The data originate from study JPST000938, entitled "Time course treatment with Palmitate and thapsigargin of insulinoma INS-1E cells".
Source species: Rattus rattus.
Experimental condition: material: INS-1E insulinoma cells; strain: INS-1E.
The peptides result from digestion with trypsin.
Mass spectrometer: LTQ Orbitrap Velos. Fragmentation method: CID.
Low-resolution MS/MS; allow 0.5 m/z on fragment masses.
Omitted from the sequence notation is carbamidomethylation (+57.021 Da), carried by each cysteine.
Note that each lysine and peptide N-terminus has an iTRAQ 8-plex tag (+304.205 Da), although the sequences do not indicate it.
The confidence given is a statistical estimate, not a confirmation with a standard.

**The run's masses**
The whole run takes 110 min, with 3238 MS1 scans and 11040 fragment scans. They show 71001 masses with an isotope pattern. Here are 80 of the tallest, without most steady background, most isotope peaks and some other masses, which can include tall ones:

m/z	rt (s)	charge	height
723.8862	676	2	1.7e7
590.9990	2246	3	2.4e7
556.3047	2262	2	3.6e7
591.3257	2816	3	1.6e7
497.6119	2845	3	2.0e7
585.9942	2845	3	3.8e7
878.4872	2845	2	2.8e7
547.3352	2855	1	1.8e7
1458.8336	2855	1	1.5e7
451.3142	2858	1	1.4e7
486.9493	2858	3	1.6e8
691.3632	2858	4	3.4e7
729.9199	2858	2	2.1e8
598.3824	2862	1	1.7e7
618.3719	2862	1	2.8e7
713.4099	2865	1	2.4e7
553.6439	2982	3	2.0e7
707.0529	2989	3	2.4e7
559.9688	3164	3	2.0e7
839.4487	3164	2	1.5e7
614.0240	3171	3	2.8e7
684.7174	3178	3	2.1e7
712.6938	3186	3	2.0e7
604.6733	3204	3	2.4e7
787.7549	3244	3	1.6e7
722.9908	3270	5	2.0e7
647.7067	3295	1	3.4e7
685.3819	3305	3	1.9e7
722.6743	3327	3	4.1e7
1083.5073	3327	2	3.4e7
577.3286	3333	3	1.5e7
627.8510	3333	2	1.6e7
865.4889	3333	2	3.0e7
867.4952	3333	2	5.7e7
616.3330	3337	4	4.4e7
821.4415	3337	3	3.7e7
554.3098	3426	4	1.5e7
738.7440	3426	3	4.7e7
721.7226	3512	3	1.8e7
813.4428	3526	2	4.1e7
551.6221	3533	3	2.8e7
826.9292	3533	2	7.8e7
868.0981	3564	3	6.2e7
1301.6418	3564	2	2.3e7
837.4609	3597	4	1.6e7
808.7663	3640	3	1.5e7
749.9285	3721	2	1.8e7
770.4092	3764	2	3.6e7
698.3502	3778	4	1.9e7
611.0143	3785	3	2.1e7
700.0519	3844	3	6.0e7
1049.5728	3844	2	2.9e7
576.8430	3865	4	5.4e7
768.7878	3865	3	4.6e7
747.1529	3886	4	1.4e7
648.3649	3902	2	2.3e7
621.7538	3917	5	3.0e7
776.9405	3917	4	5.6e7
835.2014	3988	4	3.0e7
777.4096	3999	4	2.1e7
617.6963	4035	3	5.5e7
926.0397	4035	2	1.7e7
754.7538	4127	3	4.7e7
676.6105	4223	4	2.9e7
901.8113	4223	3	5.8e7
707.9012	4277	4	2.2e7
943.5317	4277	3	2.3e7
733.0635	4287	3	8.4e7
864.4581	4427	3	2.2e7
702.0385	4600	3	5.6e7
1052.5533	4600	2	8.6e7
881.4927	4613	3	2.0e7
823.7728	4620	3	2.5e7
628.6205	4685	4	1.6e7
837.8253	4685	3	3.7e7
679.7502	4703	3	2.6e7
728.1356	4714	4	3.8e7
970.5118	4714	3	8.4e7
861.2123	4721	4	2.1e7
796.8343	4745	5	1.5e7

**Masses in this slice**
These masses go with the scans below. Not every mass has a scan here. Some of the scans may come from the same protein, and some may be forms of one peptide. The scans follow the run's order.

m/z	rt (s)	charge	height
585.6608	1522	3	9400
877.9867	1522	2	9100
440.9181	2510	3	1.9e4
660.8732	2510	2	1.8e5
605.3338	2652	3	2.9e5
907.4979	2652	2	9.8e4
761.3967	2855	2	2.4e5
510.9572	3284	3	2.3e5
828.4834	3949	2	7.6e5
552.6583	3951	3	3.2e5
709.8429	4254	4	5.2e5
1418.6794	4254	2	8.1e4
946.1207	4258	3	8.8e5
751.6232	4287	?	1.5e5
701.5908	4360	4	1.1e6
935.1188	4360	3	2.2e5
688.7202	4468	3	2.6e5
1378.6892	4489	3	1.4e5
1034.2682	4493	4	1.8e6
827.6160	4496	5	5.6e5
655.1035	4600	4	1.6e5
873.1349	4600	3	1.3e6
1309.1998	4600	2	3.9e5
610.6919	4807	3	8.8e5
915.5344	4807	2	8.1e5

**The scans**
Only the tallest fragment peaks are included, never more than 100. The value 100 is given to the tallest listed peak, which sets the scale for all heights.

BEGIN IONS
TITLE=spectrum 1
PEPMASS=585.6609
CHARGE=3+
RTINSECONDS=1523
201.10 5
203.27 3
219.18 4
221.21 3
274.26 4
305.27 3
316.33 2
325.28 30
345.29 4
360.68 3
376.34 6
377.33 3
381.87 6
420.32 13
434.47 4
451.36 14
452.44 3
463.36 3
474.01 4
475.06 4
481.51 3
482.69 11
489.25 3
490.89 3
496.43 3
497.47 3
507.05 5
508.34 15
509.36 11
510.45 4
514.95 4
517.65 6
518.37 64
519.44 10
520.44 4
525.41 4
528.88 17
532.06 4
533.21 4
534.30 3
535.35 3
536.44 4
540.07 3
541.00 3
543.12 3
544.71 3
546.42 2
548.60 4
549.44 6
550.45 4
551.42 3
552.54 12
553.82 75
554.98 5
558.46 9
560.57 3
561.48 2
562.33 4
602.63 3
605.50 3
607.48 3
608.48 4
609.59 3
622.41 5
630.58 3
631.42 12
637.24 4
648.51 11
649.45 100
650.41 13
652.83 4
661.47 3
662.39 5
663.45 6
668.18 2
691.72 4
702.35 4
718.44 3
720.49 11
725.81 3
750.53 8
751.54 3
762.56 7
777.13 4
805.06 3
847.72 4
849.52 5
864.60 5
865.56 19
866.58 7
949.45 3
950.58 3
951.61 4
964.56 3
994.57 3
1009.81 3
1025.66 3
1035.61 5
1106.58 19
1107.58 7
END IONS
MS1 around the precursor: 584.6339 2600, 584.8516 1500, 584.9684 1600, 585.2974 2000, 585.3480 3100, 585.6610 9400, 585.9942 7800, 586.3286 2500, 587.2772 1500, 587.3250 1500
Fragment annotation:
y1 +K	451.36
y2 +T	552.54
y3 +P	649.45
y3 2+	325.28
y4 +A	720.49
b1 +A	376.34
b2 +S	463.36
b4 +AE	663.45
b5 +V	762.56
b6 +S	849.52
b7 +D	964.56
b7 2+	482.69
b8 +A	1035.61
b8 2+	518.37
b9 +A	1106.58
b9 2+	553.82
y3-H2O	631.42
y1 M+1	452.44
y3 M+1	650.41
b9 M+1	1107.58
Suggested sequence: ASAEVSDAAPTK, 99%
Source protein: Nucleolar GTP-binding protein 2 (Gnl2, F7ENI9, Rattus norvegicus)

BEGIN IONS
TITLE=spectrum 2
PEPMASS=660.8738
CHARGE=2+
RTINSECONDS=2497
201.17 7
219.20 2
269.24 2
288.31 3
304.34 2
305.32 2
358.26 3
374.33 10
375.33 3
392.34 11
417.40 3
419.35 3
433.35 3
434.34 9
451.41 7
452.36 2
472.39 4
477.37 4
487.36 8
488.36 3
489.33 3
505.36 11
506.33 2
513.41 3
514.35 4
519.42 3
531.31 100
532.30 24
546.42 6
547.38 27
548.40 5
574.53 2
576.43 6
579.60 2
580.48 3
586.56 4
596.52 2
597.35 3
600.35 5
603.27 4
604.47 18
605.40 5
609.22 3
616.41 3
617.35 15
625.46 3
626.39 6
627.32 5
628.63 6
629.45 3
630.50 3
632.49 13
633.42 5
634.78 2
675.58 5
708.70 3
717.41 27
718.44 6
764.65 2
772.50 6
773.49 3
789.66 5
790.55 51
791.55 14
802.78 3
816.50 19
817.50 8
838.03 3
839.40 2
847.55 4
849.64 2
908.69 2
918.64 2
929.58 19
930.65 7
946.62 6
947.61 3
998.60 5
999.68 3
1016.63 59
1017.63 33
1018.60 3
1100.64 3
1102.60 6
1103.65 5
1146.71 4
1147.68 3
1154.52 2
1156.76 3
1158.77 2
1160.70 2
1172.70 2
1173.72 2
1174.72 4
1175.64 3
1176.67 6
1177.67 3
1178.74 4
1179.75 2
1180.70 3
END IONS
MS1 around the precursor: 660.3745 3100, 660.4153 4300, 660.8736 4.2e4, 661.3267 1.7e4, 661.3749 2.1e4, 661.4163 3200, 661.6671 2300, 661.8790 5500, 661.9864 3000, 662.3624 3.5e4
Fragment annotation:
y2 +ER	304.34
y5 +GVA	531.31
y7 +AD	717.41
y8 +V	816.50
y9 +L	929.58
b1 +S	392.34
b2 +L	505.36
b3 +V	604.47
b4 +A	675.58
b5 +D	790.55
b6 +G	847.55
b7 +V	946.62
b9 +AE	1146.71
y3-NH3	358.26
y5-H2O	513.41
y5-NH3	514.35
b2-H2O	487.36
b5-H2O	772.50
a2	477.37
a3	576.43
b2-H2O M+1	488.36
b2 M+1	506.33
y5 M+1	532.30
b3 M+1	605.40
y7 M+1	718.44
b5-H2O M+1	773.49
b5 M+1	791.55
y8 M+1	817.50
y9 M+1	930.65
b7 M+1	947.61
b9 M+1	1147.68
Suggested sequence: SLVADGVAER, 99%
Source protein: InaD-like protein (Patj, F1MAD2, Rattus norvegicus)

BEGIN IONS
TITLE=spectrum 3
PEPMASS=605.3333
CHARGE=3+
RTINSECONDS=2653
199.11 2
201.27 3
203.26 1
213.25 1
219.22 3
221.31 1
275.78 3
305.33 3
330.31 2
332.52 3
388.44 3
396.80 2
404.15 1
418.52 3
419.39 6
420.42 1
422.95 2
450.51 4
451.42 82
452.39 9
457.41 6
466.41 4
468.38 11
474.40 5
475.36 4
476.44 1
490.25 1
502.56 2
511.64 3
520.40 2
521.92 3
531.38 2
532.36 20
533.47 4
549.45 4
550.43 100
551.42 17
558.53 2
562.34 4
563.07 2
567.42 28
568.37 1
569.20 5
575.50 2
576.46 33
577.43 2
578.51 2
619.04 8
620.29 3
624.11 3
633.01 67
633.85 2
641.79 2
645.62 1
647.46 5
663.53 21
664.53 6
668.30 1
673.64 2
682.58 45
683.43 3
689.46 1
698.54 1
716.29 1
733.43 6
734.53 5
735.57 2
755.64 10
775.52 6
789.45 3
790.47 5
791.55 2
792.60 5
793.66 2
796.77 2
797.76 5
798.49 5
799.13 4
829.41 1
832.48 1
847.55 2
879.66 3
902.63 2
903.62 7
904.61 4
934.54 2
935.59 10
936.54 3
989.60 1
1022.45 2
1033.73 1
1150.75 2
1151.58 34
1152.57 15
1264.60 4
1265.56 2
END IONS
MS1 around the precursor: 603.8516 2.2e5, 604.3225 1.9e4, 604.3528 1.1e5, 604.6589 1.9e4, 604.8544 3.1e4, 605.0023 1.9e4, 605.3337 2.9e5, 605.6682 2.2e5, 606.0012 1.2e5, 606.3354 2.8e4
Fragment annotation:
y1 +K	451.42
y2 +V	550.43
y2 2+	275.78
y3 +I	663.53
y4 +E	792.60
y5 +S	879.66
b1 +N	419.39
b2 +I	532.36
b3 +D	647.46
b5 +QC	935.59
b5 2+	468.38
b7 +SE	1151.58
b7 2+	576.46
b8 +I	1264.60
b8 2+	633.01
b9 2+ +V	682.58
b7-H2O 2+	567.42
b1 M+1	420.42
y1 M+1	452.39
y2 M+1	551.42
y3 M+1	664.53
y4 M+1	793.66
b5 M+1	936.54
b7 M+1	1152.57
b8 M+1	1265.56
Suggested sequence: NIDQCSEIVK, 99%
Source protein: DNA repair protein RAD50 (Rad50, Q9JIL8, Rattus norvegicus)

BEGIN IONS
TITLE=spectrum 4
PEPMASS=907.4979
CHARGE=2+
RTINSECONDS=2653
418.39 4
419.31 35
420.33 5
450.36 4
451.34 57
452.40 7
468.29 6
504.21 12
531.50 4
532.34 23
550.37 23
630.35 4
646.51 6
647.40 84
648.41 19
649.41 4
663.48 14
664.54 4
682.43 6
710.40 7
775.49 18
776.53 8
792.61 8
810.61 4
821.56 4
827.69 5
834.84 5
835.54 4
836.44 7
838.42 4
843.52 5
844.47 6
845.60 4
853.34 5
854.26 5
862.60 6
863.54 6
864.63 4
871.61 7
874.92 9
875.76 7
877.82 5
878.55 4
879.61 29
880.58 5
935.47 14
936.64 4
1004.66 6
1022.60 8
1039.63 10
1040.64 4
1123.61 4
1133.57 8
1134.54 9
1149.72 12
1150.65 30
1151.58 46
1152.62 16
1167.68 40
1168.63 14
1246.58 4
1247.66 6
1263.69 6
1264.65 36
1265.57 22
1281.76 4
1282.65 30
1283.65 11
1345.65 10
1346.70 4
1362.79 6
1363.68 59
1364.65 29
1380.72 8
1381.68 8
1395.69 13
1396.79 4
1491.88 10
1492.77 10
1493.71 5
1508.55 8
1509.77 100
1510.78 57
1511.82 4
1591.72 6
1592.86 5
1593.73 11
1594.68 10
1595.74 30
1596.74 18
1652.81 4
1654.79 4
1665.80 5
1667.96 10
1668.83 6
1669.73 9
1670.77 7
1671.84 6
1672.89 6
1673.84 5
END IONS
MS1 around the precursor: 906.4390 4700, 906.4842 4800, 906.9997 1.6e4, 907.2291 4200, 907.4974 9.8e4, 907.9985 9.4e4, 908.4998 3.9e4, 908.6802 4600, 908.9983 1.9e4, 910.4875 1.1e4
Same neutral mass as scan 3, at another charge and at about the same time. Recurring here: that scan's b5, b7, b8, y1, y2, y3, y4 and y5.
Fragment annotation:
y1 +K	451.34
y2 +V	550.37
y3 +I	663.48
y4 +E	792.61
y5 +S	879.61
y6 +C	1039.63
y7 +Q	1167.68
y8 +D	1282.65
y9 +I	1395.69
b1 +N	419.31
b2 +I	532.34
b3 +D	647.40
b4 +Q	775.49
b5 +C	935.47
b7 +SE	1151.58
b8 +I	1264.65
b9 +V	1363.68
y3-NH3	646.51
y5-NH3	862.60
y7-H2O	1149.72
y7-NH3	1150.65
b3-NH3	630.35
b7-H2O	1133.57
b7-NH3	1134.54
b8-H2O	1246.58
b8-NH3	1247.66
b9-H2O	1345.65
b1 M+1	420.33
y1 M+1	452.40
b3 M+1	648.41
y3 M+1	664.54
b4 M+1	776.53
y5 M+1	880.58
b5 M+1	936.64
y6 M+1	1040.64
b7 M+1	1152.62
y7 M+1	1168.63
b8 M+1	1265.57
y8 M+1	1283.65
b9 M+1	1364.65
y9 M+1	1396.79
Suggested sequence: NIDQCSEIVK, 99%
Source protein: DNA repair protein RAD50 (Rad50, Q9JIL8, Rattus norvegicus)

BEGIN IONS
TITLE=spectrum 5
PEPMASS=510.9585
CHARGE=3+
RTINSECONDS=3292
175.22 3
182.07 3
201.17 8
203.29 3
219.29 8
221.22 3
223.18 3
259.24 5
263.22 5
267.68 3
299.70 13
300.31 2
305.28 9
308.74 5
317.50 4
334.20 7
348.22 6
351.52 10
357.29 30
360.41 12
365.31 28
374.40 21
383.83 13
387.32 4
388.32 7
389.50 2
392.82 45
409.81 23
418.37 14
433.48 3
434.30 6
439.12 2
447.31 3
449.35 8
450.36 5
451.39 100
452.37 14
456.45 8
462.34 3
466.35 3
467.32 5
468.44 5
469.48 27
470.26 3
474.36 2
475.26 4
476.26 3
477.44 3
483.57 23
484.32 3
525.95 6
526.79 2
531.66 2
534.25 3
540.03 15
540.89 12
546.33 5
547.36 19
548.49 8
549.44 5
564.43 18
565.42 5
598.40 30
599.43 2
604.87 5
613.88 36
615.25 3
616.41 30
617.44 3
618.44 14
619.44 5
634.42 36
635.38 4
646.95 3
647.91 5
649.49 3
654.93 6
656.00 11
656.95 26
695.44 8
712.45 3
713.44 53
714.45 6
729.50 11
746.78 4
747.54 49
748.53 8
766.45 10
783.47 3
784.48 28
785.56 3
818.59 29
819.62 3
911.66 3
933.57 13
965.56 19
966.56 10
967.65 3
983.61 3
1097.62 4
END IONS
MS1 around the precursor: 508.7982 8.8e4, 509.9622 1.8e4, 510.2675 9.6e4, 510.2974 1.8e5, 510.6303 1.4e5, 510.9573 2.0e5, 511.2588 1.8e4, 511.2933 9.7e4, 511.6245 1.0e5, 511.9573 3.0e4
Fragment annotation:
y1 +K	451.39
y2 +M[+15.9949]	598.40
y2 2+	299.70
y3 +D	713.44
y3 2+	357.29
y4 +A	784.48
y4 2+	392.82
y5 2+ +I	449.35
b1 +L	418.37
b2 +E	547.36
b3 +S	634.42
b4 +I	747.54
b4 2+	374.40
b5 +A	818.59
b5 2+	409.81
b6 +D	933.57
b6 2+	467.32
y1-NH3	434.30
y3-H2O	695.44
y4-H2O	766.45
y4-H2O 2+	383.83
b3-H2O	616.41
b4-H2O	729.50
b4-H2O 2+	365.31
y1 M+1	452.37
b2 M+1	548.49
y2 M+1	599.43
b3-H2O M+1	617.44
b3 M+1	635.38
y3 M+1	714.45
b4 M+1	748.53
y4 M+1	785.56
b5 M+1	819.62
Suggested sequence: LESIADM[+15.9949]K, 99%
Source protein: Vacuolar protein sorting-associated protein 45 (Vps45, O08700, Rattus norvegicus)

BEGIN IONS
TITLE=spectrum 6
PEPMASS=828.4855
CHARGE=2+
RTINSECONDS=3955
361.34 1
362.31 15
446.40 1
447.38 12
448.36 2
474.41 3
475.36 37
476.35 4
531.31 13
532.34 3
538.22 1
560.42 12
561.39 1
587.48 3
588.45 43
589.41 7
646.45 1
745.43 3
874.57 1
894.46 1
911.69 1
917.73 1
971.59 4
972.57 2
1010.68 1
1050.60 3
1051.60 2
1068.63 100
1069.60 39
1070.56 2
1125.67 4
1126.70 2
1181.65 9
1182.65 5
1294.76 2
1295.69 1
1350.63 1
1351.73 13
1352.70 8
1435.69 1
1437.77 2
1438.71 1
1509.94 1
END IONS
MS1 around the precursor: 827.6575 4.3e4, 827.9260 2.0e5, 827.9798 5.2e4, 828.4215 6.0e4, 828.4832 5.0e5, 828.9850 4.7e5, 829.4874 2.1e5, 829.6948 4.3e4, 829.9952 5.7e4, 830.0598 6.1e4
Fragment annotation:
y5	531.31
y7 +VD	745.43
y9 +PE	971.59
y10 +P	1068.63
y11 +I	1181.65
y12 +L	1294.76
b1 +G	362.31
b2 +L	475.36
b3 +I	588.45
b7	1010.68
b8 +D	1125.67
y10-H2O	1050.60
a2	447.38
a3	560.42
b2 M+1	476.35
y5 M+1	532.34
b3 M+1	589.41
y9 M+1	972.57
y10 M+1	1069.60
b8 M+1	1126.70
y11 M+1	1182.65
y12 M+1	1295.69
Suggested sequence: GLIPPEVDSVAVR, 99%
Source protein: Cytosolic endo-beta-N-acetylglucosaminidase (Engase, A6HL61, Rattus norvegicus)

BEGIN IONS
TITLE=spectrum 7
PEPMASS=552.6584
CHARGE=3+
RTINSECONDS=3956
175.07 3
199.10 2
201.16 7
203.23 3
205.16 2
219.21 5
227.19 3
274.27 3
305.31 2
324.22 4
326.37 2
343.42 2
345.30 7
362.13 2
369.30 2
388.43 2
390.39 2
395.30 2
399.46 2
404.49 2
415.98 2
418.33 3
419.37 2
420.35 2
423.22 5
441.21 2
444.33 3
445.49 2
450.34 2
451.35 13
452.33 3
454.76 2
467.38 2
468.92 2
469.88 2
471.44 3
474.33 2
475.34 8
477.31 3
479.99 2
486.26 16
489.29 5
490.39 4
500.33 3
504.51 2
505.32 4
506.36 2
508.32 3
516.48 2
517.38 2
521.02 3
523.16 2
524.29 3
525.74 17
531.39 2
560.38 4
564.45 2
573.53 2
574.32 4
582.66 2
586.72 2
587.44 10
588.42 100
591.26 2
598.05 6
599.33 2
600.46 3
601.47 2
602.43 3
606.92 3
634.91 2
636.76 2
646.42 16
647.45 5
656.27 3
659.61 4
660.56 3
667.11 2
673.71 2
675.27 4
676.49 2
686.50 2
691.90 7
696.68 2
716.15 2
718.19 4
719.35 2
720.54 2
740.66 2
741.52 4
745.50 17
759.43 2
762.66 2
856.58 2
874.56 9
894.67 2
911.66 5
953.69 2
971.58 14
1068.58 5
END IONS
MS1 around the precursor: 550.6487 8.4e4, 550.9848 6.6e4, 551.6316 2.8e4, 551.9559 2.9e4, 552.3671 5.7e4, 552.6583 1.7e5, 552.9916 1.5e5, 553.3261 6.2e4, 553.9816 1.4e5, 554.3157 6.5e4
Same neutral mass as scan 6, at another charge and at about the same time. Recurring here: that scan's b2, b3, y7, y9 and y10.
Fragment annotation:
y2 +VR	274.27
y3 +A	345.30
y4 +V	444.33
y6 +DS	646.42
y7 +V	745.50
y8 +E	874.56
y9 +P	971.58
y9 2+	486.26
y10 +P	1068.58
b2 +GL	475.34
b3 +I	588.42
b6 +PPE	911.66
b9 2+ +VDS	606.92
b12 2+ +VAV	741.52
y10-H2O 2+	525.74
Suggested sequence: GLIPPEVDSVAVR, 99%
Source protein: Cytosolic endo-beta-N-acetylglucosaminidase (Engase, A6HL61, Rattus norvegicus)

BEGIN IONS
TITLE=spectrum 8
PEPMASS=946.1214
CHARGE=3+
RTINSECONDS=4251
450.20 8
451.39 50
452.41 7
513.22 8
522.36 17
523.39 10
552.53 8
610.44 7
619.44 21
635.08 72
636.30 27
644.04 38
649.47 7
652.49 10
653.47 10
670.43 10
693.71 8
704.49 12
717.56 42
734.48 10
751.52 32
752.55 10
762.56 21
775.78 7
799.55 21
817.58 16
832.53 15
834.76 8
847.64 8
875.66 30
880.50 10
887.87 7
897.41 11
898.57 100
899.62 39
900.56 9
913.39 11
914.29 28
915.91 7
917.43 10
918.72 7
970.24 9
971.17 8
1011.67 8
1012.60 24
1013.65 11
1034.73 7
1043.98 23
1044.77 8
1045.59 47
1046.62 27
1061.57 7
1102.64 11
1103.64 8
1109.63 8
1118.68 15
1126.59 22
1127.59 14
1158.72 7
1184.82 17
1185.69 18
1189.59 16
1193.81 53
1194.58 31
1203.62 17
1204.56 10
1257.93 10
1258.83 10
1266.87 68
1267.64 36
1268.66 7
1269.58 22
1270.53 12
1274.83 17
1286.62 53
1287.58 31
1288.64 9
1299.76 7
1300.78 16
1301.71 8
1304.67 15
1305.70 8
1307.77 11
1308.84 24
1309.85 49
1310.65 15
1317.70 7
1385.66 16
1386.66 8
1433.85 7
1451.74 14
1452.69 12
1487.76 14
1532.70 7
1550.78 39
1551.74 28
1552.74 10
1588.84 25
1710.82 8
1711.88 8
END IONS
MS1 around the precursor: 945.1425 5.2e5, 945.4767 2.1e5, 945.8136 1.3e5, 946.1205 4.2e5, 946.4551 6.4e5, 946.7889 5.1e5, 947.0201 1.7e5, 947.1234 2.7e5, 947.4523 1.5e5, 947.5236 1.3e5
Fragment annotation:
y1 +K	451.39
y2 +A	522.36
y4 +DN	751.52
y6 +NM[+15.9949]	1012.60
y7 +N	1126.59
y8 +C	1286.62
y9 +V	1385.66
y9 2+	693.71
y10 +F	1532.70
y11 2+ +T	817.58
b3 +AM[+15.9949]E	652.49
b4 +F	799.55
b6 +VF	1045.59
b7 +G	1102.64
b8 +T	1203.62
b9 +T	1304.67
b10 +F	1451.74
b11 +V	1550.78
b12 +C	1710.82
b18 2+	1193.81
y3-NH3	619.44
y4-NH3	734.48
y7-NH3	1109.63
y8-NH3	1269.58
b8-H2O	1185.69
b10-H2O	1433.85
b10-H2O 2+	717.56
b15-H2O 2+	1034.73
b18-H2O 2+	1184.82
b9-H2O 2+ or y8 2+	644.04
b5-H2O or y5-H2O	880.50
y5 or b5	898.57
y14 2+ or b14 2+	970.24
y1 M+1	452.41
y4 M+1	752.55
y6 M+1	1013.65
b6 M+1	1046.62
b7 M+1	1103.64
y7 M+1	1127.59
b8 M+1	1204.56
y8-NH3 M+1	1270.53
y8 M+1	1287.58
b9 M+1	1305.70
y9 M+1	1386.66
b10 M+1	1452.69
b11 M+1	1551.74
b12 M+1	1711.88
Suggested sequence: AM[+15.9949]EFVFGTTFVCNNM[+15.9949]DNAK, 99%
Source protein: Structural maintenance of chromosomes protein (Smc2, D4A5Q2, Rattus norvegicus)

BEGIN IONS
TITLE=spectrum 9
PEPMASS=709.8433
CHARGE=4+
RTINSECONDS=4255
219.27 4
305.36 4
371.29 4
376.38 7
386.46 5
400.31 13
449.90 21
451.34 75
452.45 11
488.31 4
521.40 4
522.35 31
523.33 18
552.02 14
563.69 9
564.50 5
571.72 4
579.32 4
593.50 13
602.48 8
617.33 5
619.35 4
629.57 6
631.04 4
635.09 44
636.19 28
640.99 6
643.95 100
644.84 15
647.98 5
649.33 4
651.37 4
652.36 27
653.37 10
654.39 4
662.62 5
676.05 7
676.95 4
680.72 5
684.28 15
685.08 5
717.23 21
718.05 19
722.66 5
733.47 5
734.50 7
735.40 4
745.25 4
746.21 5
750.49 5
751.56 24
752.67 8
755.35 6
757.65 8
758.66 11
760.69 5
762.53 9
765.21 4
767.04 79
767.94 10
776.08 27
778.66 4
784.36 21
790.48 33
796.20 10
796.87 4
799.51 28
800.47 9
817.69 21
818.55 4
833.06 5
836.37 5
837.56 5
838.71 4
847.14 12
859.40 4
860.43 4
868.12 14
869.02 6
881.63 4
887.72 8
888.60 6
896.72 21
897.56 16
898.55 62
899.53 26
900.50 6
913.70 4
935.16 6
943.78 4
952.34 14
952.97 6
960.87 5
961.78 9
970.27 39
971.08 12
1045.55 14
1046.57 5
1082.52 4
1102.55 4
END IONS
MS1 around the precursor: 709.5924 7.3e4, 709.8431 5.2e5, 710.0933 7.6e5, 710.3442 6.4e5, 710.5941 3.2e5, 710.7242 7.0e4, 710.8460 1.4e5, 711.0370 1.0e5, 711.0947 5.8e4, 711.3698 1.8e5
Same neutral mass as scan 8, in a different charge state and at about the same time. Shared peaks include that scan's b3, b4, b6, b7, y1, y2, y4 and y11 2+.
Fragment annotation:
y1 +K	451.34
y2 +A	522.35
y4 +DN	751.56
y10 2+	767.04
y11 2+ +T	817.69
y12 2+ +T	868.12
y13 2+ +G	896.72
b3 +AM[+15.9949]E	652.36
b4 +F	799.51
b6 +VF	1045.55
b7 +G	1102.55
b11 2+	776.08
y4-H2O	733.47
b12-H2O 2+	847.14
y5 2+ or b5 2+	449.90
y8 2+ or b9-H2O 2+	643.95
y5 or b5	898.55
y14 2+ or b14 2+	970.27
y1 M+1	452.45
b3 M+1	653.37
y4 M+1	752.67
b4 M+1	800.47
b6 M+1	1046.57
Suggested sequence: AM[+15.9949]EFVFGTTFVCNNM[+15.9949]DNAK, 99%
Source protein: Structural maintenance of chromosomes protein (Smc2, D4A5Q2, Rattus norvegicus)

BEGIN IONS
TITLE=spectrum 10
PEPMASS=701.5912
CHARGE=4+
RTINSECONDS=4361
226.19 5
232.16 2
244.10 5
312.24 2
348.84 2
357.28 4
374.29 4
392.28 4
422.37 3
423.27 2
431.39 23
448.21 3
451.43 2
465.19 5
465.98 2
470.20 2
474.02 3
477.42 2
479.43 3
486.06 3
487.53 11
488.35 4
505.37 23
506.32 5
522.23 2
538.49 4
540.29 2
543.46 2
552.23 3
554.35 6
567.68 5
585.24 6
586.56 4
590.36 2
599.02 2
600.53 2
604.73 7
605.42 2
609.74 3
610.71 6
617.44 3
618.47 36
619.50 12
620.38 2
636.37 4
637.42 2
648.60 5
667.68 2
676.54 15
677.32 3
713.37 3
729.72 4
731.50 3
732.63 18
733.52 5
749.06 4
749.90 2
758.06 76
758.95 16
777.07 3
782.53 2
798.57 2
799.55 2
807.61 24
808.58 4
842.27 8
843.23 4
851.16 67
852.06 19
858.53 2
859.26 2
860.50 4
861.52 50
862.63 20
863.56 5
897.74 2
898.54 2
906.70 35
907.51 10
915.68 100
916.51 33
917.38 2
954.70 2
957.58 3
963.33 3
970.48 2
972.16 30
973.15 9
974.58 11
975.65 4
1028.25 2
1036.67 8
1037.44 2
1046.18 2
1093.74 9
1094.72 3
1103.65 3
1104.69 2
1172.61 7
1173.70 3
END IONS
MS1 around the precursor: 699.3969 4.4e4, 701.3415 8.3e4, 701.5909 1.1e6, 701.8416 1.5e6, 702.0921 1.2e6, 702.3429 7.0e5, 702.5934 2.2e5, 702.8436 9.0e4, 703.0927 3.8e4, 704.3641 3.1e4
Fragment annotation:
y2 +GR	232.16
y4 +SE	448.21
y5 +H	585.24
y6 +Q	713.37
y8 +QE	970.48
y11 2+ +DEH	676.54
y12 2+ +Y	758.06
y13 2+ +V	807.61
y14 2+ +S	851.16
y15 2+ +E	915.68
y16 2+ +I	972.16
y17 2+ +E	1036.67
y18 2+ +N	1093.74
b1 +S	392.28
b2 +L	505.37
b3 +L	618.47
b4 +N	732.63
b5 +E	861.52
b5 2+	431.39
b6 +I	974.58
b7 +E	1103.65
b6-NH3	957.58
a2	477.42
b2 M+1	506.32
b3 M+1	619.50
b4 M+1	733.52
b5 M+1	862.63
b6 M+1	975.65
b7 M+1	1104.69
Suggested sequence: SLLNEIESVYDEHQEQHSEGR, 99%
Source protein: SIN3 transcription regulator family member B (Sin3b, A0ABK0LBX2, Rattus norvegicus)

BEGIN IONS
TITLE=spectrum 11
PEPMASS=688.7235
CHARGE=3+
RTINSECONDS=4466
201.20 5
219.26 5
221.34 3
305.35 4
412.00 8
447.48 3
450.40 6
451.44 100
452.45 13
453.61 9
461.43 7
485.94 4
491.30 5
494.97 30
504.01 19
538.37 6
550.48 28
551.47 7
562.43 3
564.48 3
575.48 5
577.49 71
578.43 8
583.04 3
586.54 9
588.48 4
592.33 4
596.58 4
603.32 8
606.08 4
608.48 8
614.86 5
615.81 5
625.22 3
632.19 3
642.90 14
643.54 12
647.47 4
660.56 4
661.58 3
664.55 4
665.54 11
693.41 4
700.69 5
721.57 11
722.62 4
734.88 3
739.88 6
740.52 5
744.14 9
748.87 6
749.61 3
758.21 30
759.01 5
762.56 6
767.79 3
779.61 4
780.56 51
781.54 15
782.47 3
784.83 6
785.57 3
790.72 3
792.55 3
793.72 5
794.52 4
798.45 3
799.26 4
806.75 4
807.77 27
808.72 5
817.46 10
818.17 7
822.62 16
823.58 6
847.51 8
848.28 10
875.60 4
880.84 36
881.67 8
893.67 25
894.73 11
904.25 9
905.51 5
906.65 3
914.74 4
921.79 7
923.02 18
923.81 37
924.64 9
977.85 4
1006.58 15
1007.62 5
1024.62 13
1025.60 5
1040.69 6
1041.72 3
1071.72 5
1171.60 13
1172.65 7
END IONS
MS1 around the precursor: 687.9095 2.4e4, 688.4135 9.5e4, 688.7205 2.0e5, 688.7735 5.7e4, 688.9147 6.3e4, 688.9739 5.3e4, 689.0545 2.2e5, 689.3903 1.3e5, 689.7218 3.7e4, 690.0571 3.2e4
Fragment annotation:
y1 +K	451.44
y2 +V	550.48
y3 +D	665.54
y4 +D	780.56
y5 +L	893.67
y6 +F	1040.69
b2 +GV	461.43
b3 +M[+15.9949]	608.48
b4 +L	721.57
b5 +T	822.62
b6 +T	923.81
b7 +T	1024.62
b8 +F	1171.60
b8 2+	586.54
b9 2+ +L	642.90
b11 2+ +DD	758.21
b12 2+ +V	807.77
y3-H2O	647.47
y4-H2O	762.56
y5-H2O	875.60
b7-H2O 2+	504.01
b8-H2O 2+	577.49
y1 M+1	452.45
y2 M+1	551.47
b4 M+1	722.62
y4 M+1	781.54
b5 M+1	823.58
y5 M+1	894.73
b6 M+1	924.64
b7 M+1	1025.60
y6 M+1	1041.72
b8 M+1	1172.65
Suggested sequence: GVM[+15.9949]LTTTFLDDVK, 99%
Source protein: Complement component C9 (C9, Q62930, Rattus norvegicus)

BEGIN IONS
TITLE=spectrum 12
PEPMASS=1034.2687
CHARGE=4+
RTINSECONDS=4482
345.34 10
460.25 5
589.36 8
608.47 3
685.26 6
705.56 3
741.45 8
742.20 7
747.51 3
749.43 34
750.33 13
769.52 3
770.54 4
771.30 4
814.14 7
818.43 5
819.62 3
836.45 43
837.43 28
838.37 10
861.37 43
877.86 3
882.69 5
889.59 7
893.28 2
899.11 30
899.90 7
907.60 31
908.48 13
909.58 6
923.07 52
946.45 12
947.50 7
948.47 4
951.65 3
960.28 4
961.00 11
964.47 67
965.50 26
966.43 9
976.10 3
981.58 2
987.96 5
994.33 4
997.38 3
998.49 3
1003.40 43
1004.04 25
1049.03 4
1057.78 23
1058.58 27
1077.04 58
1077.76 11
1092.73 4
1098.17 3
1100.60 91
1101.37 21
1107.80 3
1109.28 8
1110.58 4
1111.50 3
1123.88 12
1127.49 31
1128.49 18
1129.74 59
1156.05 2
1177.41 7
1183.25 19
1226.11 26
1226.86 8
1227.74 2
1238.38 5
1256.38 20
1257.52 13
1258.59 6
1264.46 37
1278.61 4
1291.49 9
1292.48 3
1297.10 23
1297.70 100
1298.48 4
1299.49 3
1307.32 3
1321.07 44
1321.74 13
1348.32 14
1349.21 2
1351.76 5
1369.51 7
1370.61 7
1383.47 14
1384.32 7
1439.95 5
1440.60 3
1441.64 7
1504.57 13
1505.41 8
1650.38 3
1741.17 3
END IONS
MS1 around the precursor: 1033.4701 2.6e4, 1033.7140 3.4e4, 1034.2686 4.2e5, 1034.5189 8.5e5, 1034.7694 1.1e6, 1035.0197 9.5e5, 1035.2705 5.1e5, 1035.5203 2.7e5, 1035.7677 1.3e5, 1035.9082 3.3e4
Fragment annotation:
y3 +VAR	345.34
y4 +D	460.25
y5 +E	589.36
y6 +C	749.43
y7 +S	836.45
y8 +A	907.60
y9 +G	964.47
y10 +Y	1127.49
b3 +STD	608.47
b11 2+	741.45
b15 2+	882.69
b23 2+	1291.49
b23 3+	861.37
b24 3+ +L	899.11
b25 2+ +A	1383.47
b26 2+ +L	1439.95
b27 2+ +E	1504.57
b27 3+	1003.40
b28 3+ +Y	1057.78
b29 3+ +G	1077.04
b31 3+ +AS	1129.74
b35 3+	1297.10
b36 3+ +A	1321.07
y7-H2O	818.43
y9-H2O	946.45
y10-NH3	1110.58
y18-H2O 2+	961.00
b4-NH3	747.51
b30 3+ or b8-H2O	1100.60
y6 M+1	750.33
y7-H2O M+1	819.62
y7 M+1	837.43
y8 M+1	908.48
y9 M+1	965.50
y10-NH3 M+1	1111.50
y10 M+1	1128.49
Suggested sequence: STDRILGAHILGPGAGEM[+15.9949]VNEAALALEYGASCEDVAR, 99%
Source protein: Dihydrolipoyl dehydrogenase, mitochondrial (Dld, Q6P6R2, Rattus norvegicus)

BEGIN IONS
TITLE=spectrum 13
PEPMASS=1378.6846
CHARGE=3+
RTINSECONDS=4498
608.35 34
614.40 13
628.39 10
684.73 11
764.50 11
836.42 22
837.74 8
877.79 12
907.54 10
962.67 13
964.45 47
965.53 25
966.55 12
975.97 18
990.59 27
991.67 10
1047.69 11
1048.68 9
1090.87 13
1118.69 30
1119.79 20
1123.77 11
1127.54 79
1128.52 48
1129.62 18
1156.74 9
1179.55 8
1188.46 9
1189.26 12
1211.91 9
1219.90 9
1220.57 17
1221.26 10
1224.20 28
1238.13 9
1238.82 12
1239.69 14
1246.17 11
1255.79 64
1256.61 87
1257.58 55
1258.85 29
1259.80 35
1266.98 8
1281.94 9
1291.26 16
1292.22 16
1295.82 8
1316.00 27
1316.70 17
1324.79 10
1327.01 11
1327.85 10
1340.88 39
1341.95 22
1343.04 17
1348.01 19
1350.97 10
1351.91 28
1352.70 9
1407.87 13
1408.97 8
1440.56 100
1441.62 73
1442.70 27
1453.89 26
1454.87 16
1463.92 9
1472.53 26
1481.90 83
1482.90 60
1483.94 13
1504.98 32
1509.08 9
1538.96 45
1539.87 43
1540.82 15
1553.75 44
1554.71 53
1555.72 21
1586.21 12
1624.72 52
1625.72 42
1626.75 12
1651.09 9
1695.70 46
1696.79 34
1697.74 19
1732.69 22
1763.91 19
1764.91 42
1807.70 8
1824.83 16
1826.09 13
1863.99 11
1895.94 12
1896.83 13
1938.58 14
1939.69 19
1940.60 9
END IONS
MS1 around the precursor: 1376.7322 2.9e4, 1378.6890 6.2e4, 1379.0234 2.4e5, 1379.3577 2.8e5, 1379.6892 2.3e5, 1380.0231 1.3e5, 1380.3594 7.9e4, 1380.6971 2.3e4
Same neutral mass as scan 12, at another charge and at about the same time. The peaks in common include that scan's b3, b23 2+, y7, y8, y9 and y10.
Fragment annotation:
y7	836.42
y8 +A	907.54
y9 +G	964.45
y10 +Y	1127.54
y11 +E	1256.61
y14 +LAL	1553.75
y15 +A	1624.72
y16 +A	1695.70
y17 +E	1824.83
y26 2+	1327.01
y29 2+ +HIL	1509.08
b3 +STD	608.35
b4 +R	764.50
b6 +IL	990.59
b7 +G	1047.69
b8 +A	1118.69
b9 2+ +H	628.39
b11 +IL	1481.90
b12 +G	1538.96
b22 3+	837.74
b23 2+ +A	1291.26
b24 2+ +L	1348.01
b11-H2O	1463.92
a6	962.67
a11	1453.89
b22 2+ or b9	1255.79
y13 or y28 2+	1440.56
y34 2+ or b15	1763.91
y9 M+1	965.53
b6 M+1	991.67
b7 M+1	1048.68
b8 M+1	1119.79
y10 M+1	1128.52
y11 M+1	1257.58
b11 M+1	1482.90
b12 M+1	1539.87
y15 M+1	1625.72
y16 M+1	1696.79
Suggested sequence: STDRILGAHILGPGAGEM[+15.9949]VNEAALALEYGASCEDVAR, 99%
Source protein: Dihydrolipoyl dehydrogenase, mitochondrial (Dld, Q6P6R2, Rattus norvegicus)

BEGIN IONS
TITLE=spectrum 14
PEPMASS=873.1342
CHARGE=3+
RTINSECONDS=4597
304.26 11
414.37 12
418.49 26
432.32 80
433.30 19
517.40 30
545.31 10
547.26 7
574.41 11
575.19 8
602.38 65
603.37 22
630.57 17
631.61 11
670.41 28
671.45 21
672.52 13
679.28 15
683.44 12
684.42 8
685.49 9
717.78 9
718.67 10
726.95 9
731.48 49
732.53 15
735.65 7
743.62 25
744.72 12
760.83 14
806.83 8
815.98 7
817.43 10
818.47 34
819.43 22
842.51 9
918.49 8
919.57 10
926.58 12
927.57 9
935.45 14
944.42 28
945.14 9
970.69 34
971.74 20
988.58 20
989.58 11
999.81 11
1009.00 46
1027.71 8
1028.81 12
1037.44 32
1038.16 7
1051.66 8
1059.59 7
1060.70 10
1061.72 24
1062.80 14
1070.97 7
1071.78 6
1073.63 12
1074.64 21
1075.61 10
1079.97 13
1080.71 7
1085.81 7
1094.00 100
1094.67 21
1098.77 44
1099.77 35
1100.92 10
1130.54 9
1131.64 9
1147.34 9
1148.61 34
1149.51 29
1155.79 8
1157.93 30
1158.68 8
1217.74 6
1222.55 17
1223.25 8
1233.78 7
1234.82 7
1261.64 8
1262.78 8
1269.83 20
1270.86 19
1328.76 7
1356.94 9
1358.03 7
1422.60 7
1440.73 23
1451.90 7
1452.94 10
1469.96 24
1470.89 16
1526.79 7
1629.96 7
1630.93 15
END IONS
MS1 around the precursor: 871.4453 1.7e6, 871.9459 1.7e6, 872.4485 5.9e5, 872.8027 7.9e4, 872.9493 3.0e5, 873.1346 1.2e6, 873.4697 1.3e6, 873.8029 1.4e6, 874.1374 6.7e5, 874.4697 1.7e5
Fragment annotation:
y2 +ER	304.26
y3 +Q	432.32
y4 +I	545.31
y5 +G	602.38
y6 +E	731.48
y8 +QE	988.58
y9 +C	1148.61
y10 +L	1261.64
b1 +L	418.49
b2 +V	517.40
b3 +L	630.57
b4 +L	743.62
b6 +NL	970.69
b7 +Q	1098.77
b8 +G	1155.79
b9 +N	1269.83
b10 +S	1356.94
b10 2+	679.28
b11 +L	1469.96
b11 2+	735.65
b12 +C	1629.96
b14 2+ +QE	944.42
b15 2+ +E	1009.00
b16 2+ +G	1037.44
b17 2+ +I	1094.00
b18 2+ +Q	1157.93
b19 2+ +E	1222.55
y7-H2O	842.51
y9-H2O	1130.54
b7-H2O	1080.71
b11-H2O	1451.90
b15-H2O 2+	999.81
y3 M+1	433.30
y5 M+1	603.37
y6 M+1	732.53
b4 M+1	744.72
b6 M+1	971.74
y8 M+1	989.58
b7 M+1	1099.77
y9 M+1	1149.51
y10 M+1	1262.78
b9 M+1	1270.86
b10 M+1	1358.03
b11 M+1	1470.89
Suggested sequence: LVLLNLQGNSLCQEEGIQER, 99%
Source protein: Geranylgeranyl transferase type-2 subunit alpha (Rabggta, Q08602, Rattus norvegicus)

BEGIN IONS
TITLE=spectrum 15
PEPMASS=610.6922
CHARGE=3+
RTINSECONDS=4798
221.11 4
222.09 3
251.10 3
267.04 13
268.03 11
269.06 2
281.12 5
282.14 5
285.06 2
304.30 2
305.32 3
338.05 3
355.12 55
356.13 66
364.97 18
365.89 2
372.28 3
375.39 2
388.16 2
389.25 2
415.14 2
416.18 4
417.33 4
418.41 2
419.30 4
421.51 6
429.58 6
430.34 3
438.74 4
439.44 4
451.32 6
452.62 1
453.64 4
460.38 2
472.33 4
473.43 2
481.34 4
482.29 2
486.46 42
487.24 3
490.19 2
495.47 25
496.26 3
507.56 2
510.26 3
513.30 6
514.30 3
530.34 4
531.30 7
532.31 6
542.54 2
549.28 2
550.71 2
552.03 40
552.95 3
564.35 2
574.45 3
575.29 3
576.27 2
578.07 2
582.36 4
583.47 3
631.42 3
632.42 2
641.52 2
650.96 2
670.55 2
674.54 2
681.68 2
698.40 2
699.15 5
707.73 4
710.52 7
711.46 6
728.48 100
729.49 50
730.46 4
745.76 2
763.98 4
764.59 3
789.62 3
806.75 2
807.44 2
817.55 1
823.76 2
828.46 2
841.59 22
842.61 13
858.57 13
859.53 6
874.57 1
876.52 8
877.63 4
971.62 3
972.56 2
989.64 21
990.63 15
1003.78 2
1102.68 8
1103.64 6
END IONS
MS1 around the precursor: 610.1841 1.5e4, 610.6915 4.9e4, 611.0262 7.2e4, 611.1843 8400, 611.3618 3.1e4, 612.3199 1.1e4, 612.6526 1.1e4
Fragment annotation:
y2 +ER	304.30
y3 +L	417.33
y4 +L	530.34
y5 +T	631.42
y6 +P	728.48
y6 2+	364.97
y7 +L	841.59
b1 +N	419.30
b2 2+ +L	267.04
b4 +AA	674.54
b5 +D	789.62
b6 +S	876.52
b7 +L	989.64
b7 2+	495.47
b8 +L	1102.68
b8 2+	552.03
b10 2+ +PT	650.96
b12 2+ +LL	763.98
b6-H2O	858.57
b7-H2O	971.62
b7-H2O 2+	486.46
y6 M+1	729.49
y7 M+1	842.61
b6 M+1	877.63
b7 M+1	990.63
b8 M+1	1103.64
Suggested sequence: NLAADSLLPTLLER, 99%
Source protein: Dedicator of cytokinesis 6 (Dock6, A0A8I6ANH8, Rattus norvegicus)

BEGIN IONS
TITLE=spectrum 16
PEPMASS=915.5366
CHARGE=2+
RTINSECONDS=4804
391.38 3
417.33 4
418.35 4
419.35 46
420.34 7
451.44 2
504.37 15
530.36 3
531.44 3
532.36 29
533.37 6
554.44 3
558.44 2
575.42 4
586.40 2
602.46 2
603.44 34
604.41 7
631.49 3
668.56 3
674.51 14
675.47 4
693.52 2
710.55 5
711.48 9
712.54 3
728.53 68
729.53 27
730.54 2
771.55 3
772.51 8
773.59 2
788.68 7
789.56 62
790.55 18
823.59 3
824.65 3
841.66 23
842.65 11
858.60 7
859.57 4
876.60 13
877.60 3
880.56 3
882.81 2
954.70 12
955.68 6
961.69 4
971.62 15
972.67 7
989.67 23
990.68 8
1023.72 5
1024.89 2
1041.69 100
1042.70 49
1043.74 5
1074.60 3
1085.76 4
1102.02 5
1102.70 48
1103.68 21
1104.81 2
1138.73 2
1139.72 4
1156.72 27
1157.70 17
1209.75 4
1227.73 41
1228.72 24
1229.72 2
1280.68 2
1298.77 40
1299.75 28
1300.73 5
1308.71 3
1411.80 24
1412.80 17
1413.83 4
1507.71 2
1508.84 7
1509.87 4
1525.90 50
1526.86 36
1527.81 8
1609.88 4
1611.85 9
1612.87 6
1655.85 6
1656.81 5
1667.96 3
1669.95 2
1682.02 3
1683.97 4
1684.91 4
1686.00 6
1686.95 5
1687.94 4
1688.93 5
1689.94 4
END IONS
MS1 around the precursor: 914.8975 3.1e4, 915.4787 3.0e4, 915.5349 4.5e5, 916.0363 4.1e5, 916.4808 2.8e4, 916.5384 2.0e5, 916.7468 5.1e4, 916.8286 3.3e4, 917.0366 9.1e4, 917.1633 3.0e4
Same neutral mass as scan 15, at another charge and at about the same time. Recurring here: that scan's b6, b7, b8, y3, y4, y5, y6 and y7.
Fragment annotation:
y3 +LER	417.33
y4 +L	530.36
y5 +T	631.49
y6 +P	728.53
y7 +L	841.66
y8 +L	954.70
y9 +S	1041.69
y10 +D	1156.72
y11 +A	1227.73
y12 +A	1298.77
y13 +L	1411.80
b1 +N	419.35
b2 +L	532.36
b3 +A	603.44
b4 +A	674.51
b5 +D	789.56
b6 +S	876.60
b7 +L	989.67
b8 +L	1102.70
y6-H2O	710.55
y6-NH3	711.48
y7-H2O	823.59
y9-H2O	1023.72
y10-H2O	1138.73
y10-NH3	1139.72
y11-H2O	1209.75
b3-NH3	586.40
b5-H2O	771.55
b5-NH3	772.51
b6-H2O	858.60
b7-H2O	971.62
b8-NH3	1085.76
a1	391.38
a2	504.37
a3	575.42
b1 M+1	420.34
b2 M+1	533.37
b3 M+1	604.41
b4 M+1	675.47
y6-NH3 M+1	712.54
y6 M+1	729.53
b5-NH3 M+1	773.59
b5 M+1	790.55
y7 M+1	842.65
b6 M+1	877.60
y8 M+1	955.68
b7 M+1	990.68
y9-H2O M+1	1024.89
y9 M+1	1042.70
b8 M+1	1103.68
y10 M+1	1157.70
y11 M+1	1228.72
y12 M+1	1299.75
y13 M+1	1412.80
Suggested sequence: NLAADSLLPTLLER, 99%
Source protein: Dedicator of cytokinesis 6 (Dock6, A0A8I6ANH8, Rattus norvegicus)

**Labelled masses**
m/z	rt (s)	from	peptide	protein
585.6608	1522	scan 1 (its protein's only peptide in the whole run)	ASAEVSDAAPTK	Gnl2 (rests on one peptide)
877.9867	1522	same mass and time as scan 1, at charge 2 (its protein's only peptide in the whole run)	ASAEVSDAAPTK	Gnl2 (rests on one peptide)
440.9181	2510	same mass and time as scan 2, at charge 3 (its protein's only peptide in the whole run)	SLVADGVAER	Patj (rests on one peptide)
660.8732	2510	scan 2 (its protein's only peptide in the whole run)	SLVADGVAER	Patj (rests on one peptide)
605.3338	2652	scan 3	NIDQCSEIVK	Rad50
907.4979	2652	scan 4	NIDQCSEIVK	Rad50
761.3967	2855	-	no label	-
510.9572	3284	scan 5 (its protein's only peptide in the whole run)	LESIADM[+15.9949]K	Vps45 (rests on one peptide)
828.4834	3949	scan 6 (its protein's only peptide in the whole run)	GLIPPEVDSVAVR	Engase (rests on one peptide)
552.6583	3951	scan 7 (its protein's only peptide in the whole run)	GLIPPEVDSVAVR	Engase (rests on one peptide)
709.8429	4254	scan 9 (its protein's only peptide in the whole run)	AM[+15.9949]EFVFGTTFVCNNM[+15.9949]DNAK	Smc2 (rests on one peptide)
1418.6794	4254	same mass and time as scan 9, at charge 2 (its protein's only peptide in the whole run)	AM[+15.9949]EFVFGTTFVCNNM[+15.9949]DNAK	Smc2 (rests on one peptide)
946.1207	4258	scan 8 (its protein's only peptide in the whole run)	AM[+15.9949]EFVFGTTFVCNNM[+15.9949]DNAK	Smc2 (rests on one peptide)
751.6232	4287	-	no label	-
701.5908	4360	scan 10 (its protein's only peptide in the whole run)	SLLNEIESVYDEHQEQHSEGR	Sin3b (rests on one peptide)
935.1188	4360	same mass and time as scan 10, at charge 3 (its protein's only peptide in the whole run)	SLLNEIESVYDEHQEQHSEGR	Sin3b (rests on one peptide)
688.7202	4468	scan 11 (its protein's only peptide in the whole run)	GVM[+15.9949]LTTTFLDDVK	C9 (rests on one peptide)
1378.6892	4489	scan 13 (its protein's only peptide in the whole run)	STDRILGAHILGPGAGEM[+15.9949]VNEAALALEYGASCEDVAR	Dld (rests on one peptide)
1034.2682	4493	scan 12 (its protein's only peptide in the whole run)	STDRILGAHILGPGAGEM[+15.9949]VNEAALALEYGASCEDVAR	Dld (rests on one peptide)
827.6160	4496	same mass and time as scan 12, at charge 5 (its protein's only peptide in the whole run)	STDRILGAHILGPGAGEM[+15.9949]VNEAALALEYGASCEDVAR	Dld (rests on one peptide)
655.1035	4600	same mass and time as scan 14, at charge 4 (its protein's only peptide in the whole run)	LVLLNLQGNSLCQEEGIQER	Rabggta (rests on one peptide)
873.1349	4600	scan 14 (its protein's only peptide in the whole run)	LVLLNLQGNSLCQEEGIQER	Rabggta (rests on one peptide)
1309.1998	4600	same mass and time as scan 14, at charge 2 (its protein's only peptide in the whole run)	LVLLNLQGNSLCQEEGIQER	Rabggta (rests on one peptide)
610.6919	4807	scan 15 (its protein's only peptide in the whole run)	NLAADSLLPTLLER	Dock6 (rests on one peptide)
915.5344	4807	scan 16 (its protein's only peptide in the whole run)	NLAADSLLPTLLER	Dock6 (rests on one peptide)